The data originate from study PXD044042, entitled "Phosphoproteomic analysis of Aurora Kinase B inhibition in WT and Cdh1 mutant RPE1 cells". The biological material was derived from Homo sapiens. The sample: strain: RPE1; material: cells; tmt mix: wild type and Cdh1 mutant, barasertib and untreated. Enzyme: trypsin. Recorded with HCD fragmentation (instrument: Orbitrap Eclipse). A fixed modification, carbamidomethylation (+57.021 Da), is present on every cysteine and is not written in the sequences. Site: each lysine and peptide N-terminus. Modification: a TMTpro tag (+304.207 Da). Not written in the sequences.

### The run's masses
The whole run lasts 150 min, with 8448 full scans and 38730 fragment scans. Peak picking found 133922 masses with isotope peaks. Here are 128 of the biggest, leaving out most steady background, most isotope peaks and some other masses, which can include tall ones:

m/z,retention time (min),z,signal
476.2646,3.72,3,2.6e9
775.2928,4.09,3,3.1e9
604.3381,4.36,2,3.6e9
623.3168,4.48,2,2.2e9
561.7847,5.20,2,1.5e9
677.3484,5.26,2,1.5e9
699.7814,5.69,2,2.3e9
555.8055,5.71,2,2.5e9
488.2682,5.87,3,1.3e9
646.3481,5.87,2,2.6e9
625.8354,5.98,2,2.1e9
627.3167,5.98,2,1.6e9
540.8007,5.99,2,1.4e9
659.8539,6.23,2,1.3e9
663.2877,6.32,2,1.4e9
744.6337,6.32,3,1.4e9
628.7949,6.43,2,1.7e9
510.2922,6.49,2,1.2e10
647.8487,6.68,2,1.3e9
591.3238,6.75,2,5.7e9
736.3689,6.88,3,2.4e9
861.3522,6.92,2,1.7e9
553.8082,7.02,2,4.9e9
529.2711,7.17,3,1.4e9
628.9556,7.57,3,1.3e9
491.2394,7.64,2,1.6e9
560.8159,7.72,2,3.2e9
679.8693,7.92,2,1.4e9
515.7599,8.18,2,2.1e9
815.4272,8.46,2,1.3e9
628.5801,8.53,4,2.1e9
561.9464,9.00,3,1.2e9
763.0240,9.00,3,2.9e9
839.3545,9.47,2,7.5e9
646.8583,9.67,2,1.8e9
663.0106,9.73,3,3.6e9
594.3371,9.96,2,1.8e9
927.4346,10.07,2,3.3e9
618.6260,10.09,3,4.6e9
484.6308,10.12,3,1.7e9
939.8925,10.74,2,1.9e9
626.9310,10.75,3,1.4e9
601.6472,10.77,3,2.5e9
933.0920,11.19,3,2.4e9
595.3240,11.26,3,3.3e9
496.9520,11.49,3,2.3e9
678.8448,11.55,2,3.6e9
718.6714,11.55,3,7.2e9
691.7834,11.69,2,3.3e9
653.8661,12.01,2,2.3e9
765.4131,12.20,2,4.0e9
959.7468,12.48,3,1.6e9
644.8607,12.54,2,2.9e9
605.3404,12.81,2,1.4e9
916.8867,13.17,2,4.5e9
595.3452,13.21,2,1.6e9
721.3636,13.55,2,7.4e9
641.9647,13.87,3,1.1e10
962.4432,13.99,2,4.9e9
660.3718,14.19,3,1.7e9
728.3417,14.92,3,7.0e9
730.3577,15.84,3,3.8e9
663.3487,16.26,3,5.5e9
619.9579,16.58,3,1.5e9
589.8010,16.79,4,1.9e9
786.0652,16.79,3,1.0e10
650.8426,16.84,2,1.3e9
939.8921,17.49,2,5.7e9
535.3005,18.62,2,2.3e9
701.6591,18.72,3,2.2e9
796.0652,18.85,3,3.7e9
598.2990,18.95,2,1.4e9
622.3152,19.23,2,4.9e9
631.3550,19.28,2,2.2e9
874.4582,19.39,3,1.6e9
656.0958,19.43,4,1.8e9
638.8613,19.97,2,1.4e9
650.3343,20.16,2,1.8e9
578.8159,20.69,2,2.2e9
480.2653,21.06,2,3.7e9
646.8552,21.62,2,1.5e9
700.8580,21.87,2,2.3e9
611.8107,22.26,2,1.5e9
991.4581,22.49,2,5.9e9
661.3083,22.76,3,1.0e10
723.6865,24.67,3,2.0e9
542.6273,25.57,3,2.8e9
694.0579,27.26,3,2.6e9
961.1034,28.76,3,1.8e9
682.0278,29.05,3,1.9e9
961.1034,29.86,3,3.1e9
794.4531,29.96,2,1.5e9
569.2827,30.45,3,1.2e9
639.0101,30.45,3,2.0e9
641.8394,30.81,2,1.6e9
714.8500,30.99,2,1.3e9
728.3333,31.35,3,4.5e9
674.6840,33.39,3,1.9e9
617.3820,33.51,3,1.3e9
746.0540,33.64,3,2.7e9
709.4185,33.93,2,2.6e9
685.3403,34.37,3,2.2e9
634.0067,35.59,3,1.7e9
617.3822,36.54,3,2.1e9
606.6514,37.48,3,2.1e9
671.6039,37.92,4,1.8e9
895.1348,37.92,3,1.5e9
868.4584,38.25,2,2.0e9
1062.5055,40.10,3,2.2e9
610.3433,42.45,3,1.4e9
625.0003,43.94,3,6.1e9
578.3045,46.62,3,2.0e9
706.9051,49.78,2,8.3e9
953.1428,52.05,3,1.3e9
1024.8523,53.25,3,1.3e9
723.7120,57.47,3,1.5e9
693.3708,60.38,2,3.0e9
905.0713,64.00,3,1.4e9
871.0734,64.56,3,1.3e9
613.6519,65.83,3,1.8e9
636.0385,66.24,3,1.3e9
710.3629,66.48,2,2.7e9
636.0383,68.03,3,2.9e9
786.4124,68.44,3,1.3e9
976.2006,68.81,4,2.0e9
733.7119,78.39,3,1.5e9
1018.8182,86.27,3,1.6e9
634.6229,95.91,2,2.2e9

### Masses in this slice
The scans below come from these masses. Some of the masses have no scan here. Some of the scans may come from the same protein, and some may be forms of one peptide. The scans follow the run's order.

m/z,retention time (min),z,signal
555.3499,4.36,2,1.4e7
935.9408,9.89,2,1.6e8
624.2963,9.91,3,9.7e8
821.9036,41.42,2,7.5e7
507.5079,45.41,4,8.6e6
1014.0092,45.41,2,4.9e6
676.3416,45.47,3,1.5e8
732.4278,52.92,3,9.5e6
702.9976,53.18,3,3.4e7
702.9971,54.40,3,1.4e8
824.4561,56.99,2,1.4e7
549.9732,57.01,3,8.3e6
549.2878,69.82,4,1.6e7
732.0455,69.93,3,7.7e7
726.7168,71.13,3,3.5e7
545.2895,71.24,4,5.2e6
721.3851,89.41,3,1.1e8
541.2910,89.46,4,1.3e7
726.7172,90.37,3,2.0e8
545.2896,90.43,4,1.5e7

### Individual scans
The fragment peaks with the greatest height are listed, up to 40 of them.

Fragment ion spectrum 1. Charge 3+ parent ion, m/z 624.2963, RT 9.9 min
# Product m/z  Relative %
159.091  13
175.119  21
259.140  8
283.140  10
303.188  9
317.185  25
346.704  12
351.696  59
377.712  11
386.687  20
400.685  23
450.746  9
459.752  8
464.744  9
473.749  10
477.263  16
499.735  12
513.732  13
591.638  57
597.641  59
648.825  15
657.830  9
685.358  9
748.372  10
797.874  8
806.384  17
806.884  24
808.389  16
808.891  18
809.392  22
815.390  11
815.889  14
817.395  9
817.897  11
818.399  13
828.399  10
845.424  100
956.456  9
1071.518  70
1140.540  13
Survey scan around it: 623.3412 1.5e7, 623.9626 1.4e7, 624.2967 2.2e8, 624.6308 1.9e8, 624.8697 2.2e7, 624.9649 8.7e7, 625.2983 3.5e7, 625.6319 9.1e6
Peak labels: 175.119 y1 +R; 748.372 y6; 845.424 y7 +P; 1071.518 y9 +PE; 477.263 b2 +GD; 317.185 b3 2+ +R; 400.685 b4 2+ +S(ph); 513.732 b6 2+ +PE; 259.140 y2-NH3; 828.399 y7-NH3; 956.456 y8-H2O; 1140.540 y10-H3PO4; 648.825 y11-H3PO4 2+; 351.696 b4-H3PO4 2+; 464.744 b6-H3PO4 2+; 591.638 prec-H3PO4 3+; 283.140 internal-PGQ; 159.091 imm(W)
Interpretation: GDRS(ph)PEPGQTWTR - 99%
Protein: Neuroblast differentiation-associated protein AHNAK (AHNAK, Q09666)

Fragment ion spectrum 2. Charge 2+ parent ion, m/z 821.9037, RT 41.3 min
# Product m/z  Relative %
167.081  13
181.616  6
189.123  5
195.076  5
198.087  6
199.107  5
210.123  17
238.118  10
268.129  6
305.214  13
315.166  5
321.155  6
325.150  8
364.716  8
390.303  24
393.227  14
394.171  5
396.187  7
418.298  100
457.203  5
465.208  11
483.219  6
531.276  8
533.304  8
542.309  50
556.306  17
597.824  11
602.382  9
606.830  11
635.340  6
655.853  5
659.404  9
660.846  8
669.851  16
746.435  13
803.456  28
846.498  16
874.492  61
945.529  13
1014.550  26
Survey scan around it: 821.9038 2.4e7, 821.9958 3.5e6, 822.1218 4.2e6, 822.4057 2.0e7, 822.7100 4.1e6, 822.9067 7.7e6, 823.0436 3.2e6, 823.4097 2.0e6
Peak labels: 189.123 y2 +AV; 531.276 y6; 418.298 b1 +L; 602.382 b3 +PS; 659.404 b4 +G; 746.435 b5 +S; 803.456 b6 +G; 874.492 b7 +A; 945.529 b8 +A; 315.166 y4-H2O; 1014.550 b9-H3PO4; 390.303 a1; 846.498 a7; 199.107 internal-PT; 457.203 internal-PSGSGA; 305.214 whole tag
Interpretation: LPSGSGAAS(ph)PTGSAV - 99%
Protein: Neuroblast differentiation-associated protein AHNAK (AHNAK, Q09666)

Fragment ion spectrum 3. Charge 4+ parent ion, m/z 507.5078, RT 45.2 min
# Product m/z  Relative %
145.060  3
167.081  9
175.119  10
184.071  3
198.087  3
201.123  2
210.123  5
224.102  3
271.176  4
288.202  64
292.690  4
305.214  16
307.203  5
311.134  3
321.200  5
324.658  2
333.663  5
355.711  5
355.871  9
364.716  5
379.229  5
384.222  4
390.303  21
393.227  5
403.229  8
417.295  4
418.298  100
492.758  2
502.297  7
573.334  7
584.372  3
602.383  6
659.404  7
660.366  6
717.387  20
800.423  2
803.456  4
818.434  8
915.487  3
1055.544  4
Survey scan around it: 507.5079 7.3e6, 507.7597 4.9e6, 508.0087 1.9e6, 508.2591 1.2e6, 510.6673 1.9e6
Against scan 2, this peptide measures about 384.21 Da heavier. Recurring here: scan 2's b1, b3, b4 and b6. Shifted by that mass: that scan's y2 to 573.334 (y5 here), y6 to 915.487 (y9 here).
Peak labels: 175.119 y1 +R; 288.202 y2 +I; 403.229 y3 +D; 502.297 y4 +V; 573.334 y5 +A; 660.366 y6 +S; 717.387 y7 +G; 818.434 y8 +T; 915.487 y9 +P; 418.298 b1 +L; 602.383 b3 +PS; 659.404 b4 +G; 803.456 b6 +SG; 271.176 y2-NH3; 800.423 y8-H2O; 492.758 y10-H3PO4 2+; 1055.544 y11-H3PO4; 584.372 b3-H2O; 390.303 a1; 145.060 internal-SG; 305.214 whole tag
Interpretation: LPSGSGAAS(ph)PTGSAVDIR - 90%; or LPSGS(ph)GAASPTGSAVDIR - 5%
Positional isomers that this scan does not fully resolve.
Protein: Neuroblast differentiation-associated protein AHNAK (AHNAK, Q09666)

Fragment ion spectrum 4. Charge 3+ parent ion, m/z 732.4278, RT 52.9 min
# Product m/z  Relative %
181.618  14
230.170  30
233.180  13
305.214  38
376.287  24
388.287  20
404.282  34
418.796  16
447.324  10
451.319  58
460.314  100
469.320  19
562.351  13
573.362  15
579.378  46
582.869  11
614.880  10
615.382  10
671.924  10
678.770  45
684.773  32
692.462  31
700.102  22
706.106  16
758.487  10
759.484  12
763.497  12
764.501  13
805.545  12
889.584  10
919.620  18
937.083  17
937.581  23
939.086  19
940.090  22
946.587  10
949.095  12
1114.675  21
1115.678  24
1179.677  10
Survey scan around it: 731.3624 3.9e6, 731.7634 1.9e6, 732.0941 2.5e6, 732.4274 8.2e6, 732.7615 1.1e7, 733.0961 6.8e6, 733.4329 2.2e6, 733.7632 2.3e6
Peak labels: 451.319 y1 +K; 579.378 y2 +Q; 692.462 y3 +I; 805.545 y4 +I; 404.282 b1 +V; 418.796 b2 2+ +K; 562.351 y2-NH3; 1114.675 y7-CH4SO; 919.620 b3-H3PO4; 460.314 b3-H3PO4 2+; 573.362 b5-H3PO4 2+; 376.287 a1; 305.214 whole tag; 1115.678 y7-CH4SO M+1
Interpretation: VKT(ph)PEM(ox)IIQK - 99%
Protein: Neuroblast differentiation-associated protein AHNAK (AHNAK, Q09666)

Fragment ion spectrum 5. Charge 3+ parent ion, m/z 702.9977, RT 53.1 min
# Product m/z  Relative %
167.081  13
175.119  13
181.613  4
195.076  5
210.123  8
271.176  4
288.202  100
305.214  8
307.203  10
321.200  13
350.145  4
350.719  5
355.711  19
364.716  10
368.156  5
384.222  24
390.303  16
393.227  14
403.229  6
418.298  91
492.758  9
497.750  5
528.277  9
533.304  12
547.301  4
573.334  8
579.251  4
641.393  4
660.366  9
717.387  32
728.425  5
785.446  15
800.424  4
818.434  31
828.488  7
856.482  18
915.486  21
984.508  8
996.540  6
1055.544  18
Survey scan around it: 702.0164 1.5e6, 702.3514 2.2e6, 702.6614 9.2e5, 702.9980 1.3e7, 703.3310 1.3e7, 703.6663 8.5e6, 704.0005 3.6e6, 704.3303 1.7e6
Compared with scan 3, the neutral mass is about 79.97 Da heavier. Shared peaks include that scan's y1, y2, y3, y5, y6, y7, y8 and y9.
Peak labels: 175.119 y1 +R; 288.202 y2 +I; 403.229 y3 +D; 573.334 y5 +AV; 660.366 y6 +S; 717.387 y7 +G; 818.434 y8 +T; 915.486 y9 +P; 418.298 b1 +L; 271.176 y2-NH3; 800.424 y8-H2O; 984.508 y10-H3PO4; 492.758 y10-H3PO4 2+; 1055.544 y11-H3PO4; 528.277 y11-H3PO4 2+; 641.393 b4-H3PO4; 728.425 b5-H3PO4; 785.446 b6-H3PO4; 856.482 b7-H3PO4; 390.303 a1; 305.214 whole tag
Interpretation: LPS(ph)GSGAAS(ph)PTGSAVDIR - 80%; or LPSGS(ph)GAAS(ph)PTGSAVDIR - 15%
Positional isomers that this scan does not fully resolve.
Protein: Neuroblast differentiation-associated protein AHNAK (AHNAK, Q09666)

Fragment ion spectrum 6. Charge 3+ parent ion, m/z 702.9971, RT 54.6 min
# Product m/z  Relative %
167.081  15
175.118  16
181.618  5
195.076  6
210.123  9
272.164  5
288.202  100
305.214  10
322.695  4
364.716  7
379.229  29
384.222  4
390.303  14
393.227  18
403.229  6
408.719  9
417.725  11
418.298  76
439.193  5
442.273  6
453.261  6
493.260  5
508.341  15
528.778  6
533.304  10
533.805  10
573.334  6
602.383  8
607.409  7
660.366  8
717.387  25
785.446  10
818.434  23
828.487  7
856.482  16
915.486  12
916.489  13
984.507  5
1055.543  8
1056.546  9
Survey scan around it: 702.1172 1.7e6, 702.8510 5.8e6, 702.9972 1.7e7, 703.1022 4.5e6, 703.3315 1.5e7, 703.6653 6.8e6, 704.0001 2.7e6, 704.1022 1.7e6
Against scan 3, the neutral mass is about 79.97 Da heavier. Shared peaks include that scan's y1, y2, y3, y5, y6, y7, y8 and y9.
Peak labels: 175.118 y1 +R; 288.202 y2 +I; 403.229 y3 +D; 573.334 y5 +AV; 660.366 y6 +S; 717.387 y7 +G; 818.434 y8 +T; 915.486 y9 +P; 418.298 b1 +L; 602.383 b3 +PS; 984.507 y10-H3PO4; 1055.543 y11-H3PO4; 785.446 b6-H3PO4; 856.482 b7-H3PO4; 390.303 a1; 305.214 whole tag; 916.489 y9 M+1; 1056.546 y11-H3PO4 M+1
Interpretation: LPSGS(ph)GAAS(ph)PTGSAVDIR - 90%; or LPS(ph)GSGAAS(ph)PTGSAVDIR - 10%
Positional isomers that this scan does not fully resolve.
Protein: Neuroblast differentiation-associated protein AHNAK (AHNAK, Q09666)

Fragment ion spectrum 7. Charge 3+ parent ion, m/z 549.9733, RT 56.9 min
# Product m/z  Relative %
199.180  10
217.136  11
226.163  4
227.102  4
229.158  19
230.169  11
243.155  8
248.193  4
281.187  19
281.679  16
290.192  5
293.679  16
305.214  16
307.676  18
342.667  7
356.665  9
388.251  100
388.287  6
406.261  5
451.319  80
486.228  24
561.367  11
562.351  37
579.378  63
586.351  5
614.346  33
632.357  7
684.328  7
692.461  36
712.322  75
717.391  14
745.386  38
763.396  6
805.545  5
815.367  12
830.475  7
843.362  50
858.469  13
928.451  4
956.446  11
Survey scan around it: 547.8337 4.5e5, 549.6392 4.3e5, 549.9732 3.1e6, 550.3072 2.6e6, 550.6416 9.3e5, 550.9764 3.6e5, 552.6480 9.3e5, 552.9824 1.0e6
Compared with scan 4, this peptide measures about 547.36 Da lighter. The peaks in common include scan 4's y1, y2, y3 and y4.
Peak labels: 451.319 y1 +K; 226.163 y1 2+; 579.378 y2 +Q; 290.192 y2 2+; 692.461 y3 +I; 805.545 y4 +I; 486.228 b1 +T(ph); 712.322 b3 +PE; 843.362 b4 +M; 956.446 b5 +I; 561.367 y2-H2O; 562.351 y2-NH3; 281.679 y2-NH3 2+; 614.346 b3-H3PO4; 745.386 b4-H3PO4; 858.469 b5-H3PO4; 684.328 a3; 815.367 a4; 928.451 a5; 227.102 internal-PE; 305.214 whole tag
Interpretation: T(ph)PEMIIQK - 99%
Protein: Neuroblast differentiation-associated protein AHNAK (AHNAK, Q09666)

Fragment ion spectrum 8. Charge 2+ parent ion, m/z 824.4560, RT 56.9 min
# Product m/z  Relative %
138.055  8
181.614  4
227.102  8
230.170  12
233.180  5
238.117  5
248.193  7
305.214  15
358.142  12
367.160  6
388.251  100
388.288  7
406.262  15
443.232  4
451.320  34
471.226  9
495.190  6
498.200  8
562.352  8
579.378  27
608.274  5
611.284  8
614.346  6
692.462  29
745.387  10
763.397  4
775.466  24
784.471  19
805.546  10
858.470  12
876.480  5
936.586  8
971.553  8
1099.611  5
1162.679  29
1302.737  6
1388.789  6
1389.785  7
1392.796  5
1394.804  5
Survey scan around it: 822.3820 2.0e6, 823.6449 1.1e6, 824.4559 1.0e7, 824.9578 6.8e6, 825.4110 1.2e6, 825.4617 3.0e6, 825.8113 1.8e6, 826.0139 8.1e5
The same neutral mass as scan 7, in a different charge state and at about the same time. The peaks in common include scan 7's y1, y2, y3 and y4.
Peak labels: 451.320 y1 +K; 579.378 y2 +Q; 692.462 y3 +I; 805.546 y4 +I; 936.586 y5 +M; 1162.679 y7 +PE; 562.352 y2-NH3; 614.346 b3-H3PO4; 745.387 b4-H3PO4; 858.470 b5-H3PO4; 971.553 b6-H3PO4; 1099.611 b7-H3PO4; 775.466 prec-H3PO4 2+; 227.102 internal-PE; 358.142 internal-PEM; 471.226 internal-PEMI; 305.214 whole tag
Interpretation: T(ph)PEMIIQK - 99%
Protein: Neuroblast differentiation-associated protein AHNAK (AHNAK, Q09666)

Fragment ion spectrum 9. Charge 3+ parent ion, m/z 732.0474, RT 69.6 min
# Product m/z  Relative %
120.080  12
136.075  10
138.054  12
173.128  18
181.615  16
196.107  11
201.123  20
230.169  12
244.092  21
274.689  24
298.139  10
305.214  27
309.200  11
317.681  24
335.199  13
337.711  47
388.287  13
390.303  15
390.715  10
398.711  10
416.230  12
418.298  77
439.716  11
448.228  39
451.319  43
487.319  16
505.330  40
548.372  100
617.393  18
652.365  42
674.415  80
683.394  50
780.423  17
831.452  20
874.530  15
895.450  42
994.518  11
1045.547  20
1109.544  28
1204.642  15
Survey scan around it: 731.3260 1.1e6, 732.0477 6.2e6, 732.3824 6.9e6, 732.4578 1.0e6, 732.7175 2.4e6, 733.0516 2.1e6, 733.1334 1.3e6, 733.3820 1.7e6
Peak labels: 451.319 y1 +K; 548.372 y2 +P; 274.689 y2 2+; 418.298 b1 +I; 505.330 b2 +S; 652.365 b3 +M(ox); 780.423 b4 +Q; 895.450 b5 +D; 994.518 b6 +V; 1109.544 b7 +D; 617.393 y3-H3PO4; 309.200 y3-H3PO4 2+; 674.415 y4-H3PO4; 337.711 y4-H3PO4 2+; 874.530 y6-H3PO4; 487.319 b2-H2O; 831.452 b5-CH4SO; 1045.547 b7-CH4SO; 390.303 a1; 173.128 internal-LS-CO; 201.123 internal-LS; 244.092 internal-QD; 305.214 whole tag
Interpretation: ISM(ox)QDVDLSLGS(ph)PK - 99%
Protein: Neuroblast differentiation-associated protein AHNAK (AHNAK, Q09666)

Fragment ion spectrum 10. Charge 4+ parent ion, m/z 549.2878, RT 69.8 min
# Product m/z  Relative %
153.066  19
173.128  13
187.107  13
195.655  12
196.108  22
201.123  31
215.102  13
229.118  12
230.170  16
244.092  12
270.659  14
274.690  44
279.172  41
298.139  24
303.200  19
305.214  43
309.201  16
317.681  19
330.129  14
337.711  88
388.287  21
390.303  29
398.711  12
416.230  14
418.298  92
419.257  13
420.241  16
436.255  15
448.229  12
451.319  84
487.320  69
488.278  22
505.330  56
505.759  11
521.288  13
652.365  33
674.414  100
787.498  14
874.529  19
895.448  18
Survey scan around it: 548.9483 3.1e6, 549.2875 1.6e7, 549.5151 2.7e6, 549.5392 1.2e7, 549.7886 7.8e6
Same neutral mass as scan 9, at another charge and at about the same time. Recurring here: that scan's b1, b2, b3, b5, y1 and y2 2+.
Peak labels: 451.319 y1 +K; 274.690 y2 2+ +P; 418.298 b1 +I; 505.330 b2 +S; 652.365 b3 +M(ox); 895.448 b5 +QD; 309.201 y3-H3PO4 2+; 674.414 y4-H3PO4; 337.711 y4-H3PO4 2+; 787.498 y5-H3PO4; 874.529 y6-H3PO4; 487.320 b2-H2O; 390.303 a1; 173.128 internal-LS-CO; 187.107 internal-DV-CO; 201.123 internal-LS; 215.102 internal-DV; 229.118 internal-DL; 244.092 internal-QD; 330.129 internal-DVD; 305.214 whole tag
Interpretation: ISM(ox)QDVDLSLGS(ph)PK - 99%
Protein: Neuroblast differentiation-associated protein AHNAK (AHNAK, Q09666)

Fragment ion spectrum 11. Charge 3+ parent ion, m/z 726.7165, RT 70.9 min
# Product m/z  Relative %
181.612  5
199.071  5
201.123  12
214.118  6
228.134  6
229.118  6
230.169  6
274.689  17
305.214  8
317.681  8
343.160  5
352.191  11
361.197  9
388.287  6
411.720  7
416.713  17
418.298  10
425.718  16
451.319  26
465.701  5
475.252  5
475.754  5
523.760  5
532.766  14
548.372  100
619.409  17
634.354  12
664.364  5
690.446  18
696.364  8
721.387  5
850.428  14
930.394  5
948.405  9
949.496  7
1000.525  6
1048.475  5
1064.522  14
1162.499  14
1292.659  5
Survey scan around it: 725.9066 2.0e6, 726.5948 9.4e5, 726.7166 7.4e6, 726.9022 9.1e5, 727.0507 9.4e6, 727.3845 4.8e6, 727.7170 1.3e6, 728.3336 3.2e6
Peak labels: 451.319 y1 +K; 548.372 y2 +P; 274.689 y2 2+; 619.409 y3 +A; 690.446 y4 +A; 418.298 b1 +I; 948.405 b5; 1162.499 b7 +VD; 634.354 b3-H3PO4; 721.387 b4-H3PO4; 850.428 b5-H3PO4; 930.394 b5-H2O; 949.496 b6-H3PO4; 1064.522 b7-H3PO4; 201.123 internal-EV-CO; 214.118 internal-NV; 228.134 internal-LN; 229.118 internal-EV; 343.160 internal-DLN; 305.214 whole tag
Interpretation: IS(ph)M(ox)SEVDLNVAAPK - 95%
Protein: Neuroblast differentiation-associated protein AHNAK (AHNAK, Q09666)

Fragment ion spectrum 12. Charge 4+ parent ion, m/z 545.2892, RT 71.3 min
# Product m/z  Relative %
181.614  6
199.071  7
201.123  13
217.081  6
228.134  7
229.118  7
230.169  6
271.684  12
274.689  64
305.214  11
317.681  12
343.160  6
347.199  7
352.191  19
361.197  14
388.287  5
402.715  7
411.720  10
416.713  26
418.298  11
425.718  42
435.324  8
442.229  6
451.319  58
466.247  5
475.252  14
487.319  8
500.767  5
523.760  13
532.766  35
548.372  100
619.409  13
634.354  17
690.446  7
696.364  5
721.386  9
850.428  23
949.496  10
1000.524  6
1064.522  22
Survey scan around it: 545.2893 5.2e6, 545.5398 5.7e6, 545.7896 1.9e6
Same neutral mass as scan 11, in a different charge state and at about the same time. Shared peaks include scan 11's b1, y1, y2, y2 2+, y3 and y4.
Peak labels: 451.319 y1 +K; 548.372 y2 +P; 274.689 y2 2+; 619.409 y3 +A; 690.446 y4 +A; 418.298 b1 +I; 487.319 b2-H3PO4; 634.354 b3-H3PO4; 721.386 b4-H3PO4; 850.428 b5-H3PO4; 949.496 b6-H3PO4; 1064.522 b7-H3PO4; 199.071 internal-SE-H2O; 201.123 internal-EV-CO; 217.081 internal-SE; 228.134 internal-LN; 229.118 internal-EV; 343.160 internal-DLN; 442.229 internal-VDLN; 305.214 whole tag
Interpretation: IS(ph)M(ox)SEVDLNVAAPK - 95%
Protein: Neuroblast differentiation-associated protein AHNAK (AHNAK, Q09666)

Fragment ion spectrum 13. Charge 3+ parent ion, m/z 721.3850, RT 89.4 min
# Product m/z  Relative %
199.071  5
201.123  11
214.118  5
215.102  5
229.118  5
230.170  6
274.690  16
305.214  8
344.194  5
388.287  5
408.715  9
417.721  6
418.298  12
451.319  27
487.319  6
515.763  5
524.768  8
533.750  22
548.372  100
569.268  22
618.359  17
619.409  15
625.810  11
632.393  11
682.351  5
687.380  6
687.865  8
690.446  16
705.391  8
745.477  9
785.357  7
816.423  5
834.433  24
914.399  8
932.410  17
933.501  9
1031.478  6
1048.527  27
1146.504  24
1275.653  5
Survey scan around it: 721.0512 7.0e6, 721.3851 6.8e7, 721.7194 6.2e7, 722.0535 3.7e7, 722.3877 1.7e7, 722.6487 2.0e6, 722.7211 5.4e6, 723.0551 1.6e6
Compared with scan 11, the neutral mass is about 15.99 Da lighter. The peaks in common include that scan's b1, y1, y2, y2 2+, y3 and y4. Moved by the same mass: scan 11's b5 to 932.410, b7 to 1146.504.
Peak labels: 451.319 y1 +K; 548.372 y2 +P; 274.690 y2 2+; 619.409 y3 +A; 690.446 y4 +A; 418.298 b1 +I; 932.410 b5; 1031.478 b6 +V; 1146.504 b7 +D; 487.319 b2-H3PO4; 618.359 b3-H3PO4; 705.391 b4-H3PO4; 785.357 b4-H2O; 834.433 b5-H3PO4; 914.399 b5-H2O; 933.501 b6-H3PO4; 1048.527 b7-H3PO4; 1275.653 b9-H3PO4; 201.123 internal-EV-CO; 214.118 internal-NV; 215.102 internal-VD; 229.118 internal-EV; 305.214 whole tag
Interpretation: IS(ph)MSEVDLNVAAPK - 98%
Protein: Neuroblast differentiation-associated protein AHNAK (AHNAK, Q09666)

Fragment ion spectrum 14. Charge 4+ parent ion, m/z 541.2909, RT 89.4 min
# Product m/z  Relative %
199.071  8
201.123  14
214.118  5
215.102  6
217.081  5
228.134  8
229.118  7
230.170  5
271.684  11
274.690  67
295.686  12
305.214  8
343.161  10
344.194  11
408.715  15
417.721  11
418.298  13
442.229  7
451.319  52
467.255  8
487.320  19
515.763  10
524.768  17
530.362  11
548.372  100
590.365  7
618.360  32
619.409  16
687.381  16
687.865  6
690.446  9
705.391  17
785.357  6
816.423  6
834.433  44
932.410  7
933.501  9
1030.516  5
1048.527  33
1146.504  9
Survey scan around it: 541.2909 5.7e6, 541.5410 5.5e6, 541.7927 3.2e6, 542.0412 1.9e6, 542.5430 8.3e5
Same neutral mass as scan 13, in a different charge state and at about the same time. Recurring here: scan 13's b1, b5, b7, y1, y2, y2 2+, y3 and y4.
Peak labels: 451.319 y1 +K; 548.372 y2 +P; 274.690 y2 2+; 619.409 y3 +A; 690.446 y4 +A; 418.298 b1 +I; 932.410 b5; 1146.504 b7 +VD; 530.362 y2-H2O; 487.320 b2-H3PO4; 618.360 b3-H3PO4; 705.391 b4-H3PO4; 785.357 b4-H2O; 834.433 b5-H3PO4; 933.501 b6-H3PO4; 1048.527 b7-H3PO4; 199.071 internal-SE-H2O; 201.123 internal-EV-CO; 214.118 internal-NV; 215.102 internal-VD; 217.081 internal-SE; 228.134 internal-LN; 229.118 internal-EV; 343.161 internal-DLN; 442.229 internal-VDLN; 305.214 whole tag
Interpretation: IS(ph)MSEVDLNVAAPK - 95%
Protein: Neuroblast differentiation-associated protein AHNAK (AHNAK, Q09666)

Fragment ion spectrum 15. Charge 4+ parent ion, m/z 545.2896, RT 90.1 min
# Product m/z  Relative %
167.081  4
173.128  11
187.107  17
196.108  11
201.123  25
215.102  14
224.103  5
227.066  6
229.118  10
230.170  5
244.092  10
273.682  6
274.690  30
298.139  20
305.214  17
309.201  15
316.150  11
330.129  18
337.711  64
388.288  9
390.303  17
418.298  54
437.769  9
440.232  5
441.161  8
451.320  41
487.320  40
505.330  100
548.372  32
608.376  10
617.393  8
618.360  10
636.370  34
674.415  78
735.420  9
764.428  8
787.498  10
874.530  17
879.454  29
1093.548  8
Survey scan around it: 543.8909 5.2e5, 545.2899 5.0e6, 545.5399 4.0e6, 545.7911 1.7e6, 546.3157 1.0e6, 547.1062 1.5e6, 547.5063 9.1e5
Relative to scan 9, the neutral mass is about 15.99 Da lighter. Recurring here: that scan's b1, b2, y1, y2 and y2 2+. Shifted by that mass: that scan's b3 to 636.370, b4 to 764.428, b5 to 879.454, b7 to 1093.548.
Peak labels: 451.320 y1 +K; 548.372 y2 +P; 274.690 y2 2+; 418.298 b1 +I; 505.330 b2 +S; 636.370 b3 +M; 764.428 b4 +Q; 879.454 b5 +D; 1093.548 b7 +VD; 617.393 y3-H3PO4; 309.201 y3-H3PO4 2+; 674.415 y4-H3PO4; 337.711 y4-H3PO4 2+; 787.498 y5-H3PO4; 874.530 y6-H3PO4; 437.769 y6-H3PO4 2+; 487.320 b2-H2O; 618.360 b3-H2O; 390.303 a1; 608.376 a3; 173.128 internal-LS-CO; 187.107 internal-DV-CO; 201.123 internal-LS; 215.102 internal-DV; 229.118 internal-DL; 244.092 internal-QD; 298.139 internal-DLS-H2O; 316.150 internal-DLS; 330.129 internal-DVD; 305.214 whole tag
Interpretation: ISMQDVDLSLGS(ph)PK - 99%
Protein: Neuroblast differentiation-associated protein AHNAK (AHNAK, Q09666)

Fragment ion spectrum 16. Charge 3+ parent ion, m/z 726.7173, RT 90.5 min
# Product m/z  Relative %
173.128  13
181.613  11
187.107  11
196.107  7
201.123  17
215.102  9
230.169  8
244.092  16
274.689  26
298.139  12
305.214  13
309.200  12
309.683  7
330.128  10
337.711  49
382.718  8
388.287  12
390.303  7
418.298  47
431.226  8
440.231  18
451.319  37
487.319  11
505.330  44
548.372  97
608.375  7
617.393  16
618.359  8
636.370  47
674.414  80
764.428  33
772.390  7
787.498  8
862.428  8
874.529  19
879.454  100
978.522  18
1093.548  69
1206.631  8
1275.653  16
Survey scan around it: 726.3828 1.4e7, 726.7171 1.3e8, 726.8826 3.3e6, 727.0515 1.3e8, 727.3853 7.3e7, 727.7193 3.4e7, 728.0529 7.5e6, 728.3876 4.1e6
Same neutral mass as scan 15, in a different charge state and at about the same time. The peaks in common include that scan's b2, b3, b4, b5, b7, y1, y2 and y2 2+.
Peak labels: 451.319 y1 +K; 548.372 y2 +P; 274.689 y2 2+; 772.390 y4 +GS(ph); 418.298 b1 +I; 505.330 b2 +S; 636.370 b3 +M; 764.428 b4 +Q; 879.454 b5 +D; 978.522 b6 +V; 1093.548 b7 +D; 1206.631 b8 +L; 617.393 y3-H3PO4; 309.200 y3-H3PO4 2+; 674.414 y4-H3PO4; 337.711 y4-H3PO4 2+; 787.498 y5-H3PO4; 874.529 y6-H3PO4; 487.319 b2-H2O; 618.359 b3-H2O; 862.428 b5-NH3; 1275.653 b9-H2O; 390.303 a1; 608.375 a3; 173.128 internal-LS-CO; 187.107 internal-DV-CO; 201.123 internal-LS; 215.102 internal-DV; 244.092 internal-QD; 330.128 internal-DVD; 305.214 whole tag
Interpretation: ISMQDVDLSLGS(ph)PK - 99%
Protein: Neuroblast differentiation-associated protein AHNAK (AHNAK, Q09666)

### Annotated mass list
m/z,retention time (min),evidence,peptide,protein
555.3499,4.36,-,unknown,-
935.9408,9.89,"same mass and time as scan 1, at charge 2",GDRS(ph)PEPGQTWTR,AHNAK
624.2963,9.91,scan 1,GDRS(ph)PEPGQTWTR,AHNAK
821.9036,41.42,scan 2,LPSGSGAAS(ph)PTGSAV,AHNAK
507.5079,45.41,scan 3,LPSGSGAAS(ph)PTGSAVDIR (site uncertain),AHNAK
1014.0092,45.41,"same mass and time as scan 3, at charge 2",LPSGSGAAS(ph)PTGSAVDIR (site uncertain),AHNAK
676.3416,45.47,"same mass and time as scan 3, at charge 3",LPSGSGAAS(ph)PTGSAVDIR (site uncertain),AHNAK
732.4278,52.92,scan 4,VKT(ph)PEM(ox)IIQK,AHNAK
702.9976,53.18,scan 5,LPS(ph)GSGAAS(ph)PTGSAVDIR (site uncertain),AHNAK
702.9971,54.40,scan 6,LPSGS(ph)GAAS(ph)PTGSAVDIR (site uncertain),AHNAK
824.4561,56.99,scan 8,T(ph)PEMIIQK,AHNAK
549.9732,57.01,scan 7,T(ph)PEMIIQK,AHNAK
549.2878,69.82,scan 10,ISM(ox)QDVDLSLGS(ph)PK,AHNAK
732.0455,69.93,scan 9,ISM(ox)QDVDLSLGS(ph)PK,AHNAK
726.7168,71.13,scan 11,IS(ph)M(ox)SEVDLNVAAPK,AHNAK
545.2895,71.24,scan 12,IS(ph)M(ox)SEVDLNVAAPK,AHNAK
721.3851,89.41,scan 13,IS(ph)MSEVDLNVAAPK,AHNAK
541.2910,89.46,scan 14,IS(ph)MSEVDLNVAAPK,AHNAK
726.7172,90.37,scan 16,ISMQDVDLSLGS(ph)PK,AHNAK
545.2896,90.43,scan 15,ISMQDVDLSLGS(ph)PK,AHNAK

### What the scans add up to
- Scans 1, 2, 3, 4, 5, 6, 7, 8, 9, 10, 11, 12, 13, 14, 15 and 16: 7 peptides of Neuroblast differentiation-associated protein AHNAK (AHNAK, Q09666). These scans cover residues 90-102, 208-225, 488-497, 500-513 and 569-582 of its 5890 residues.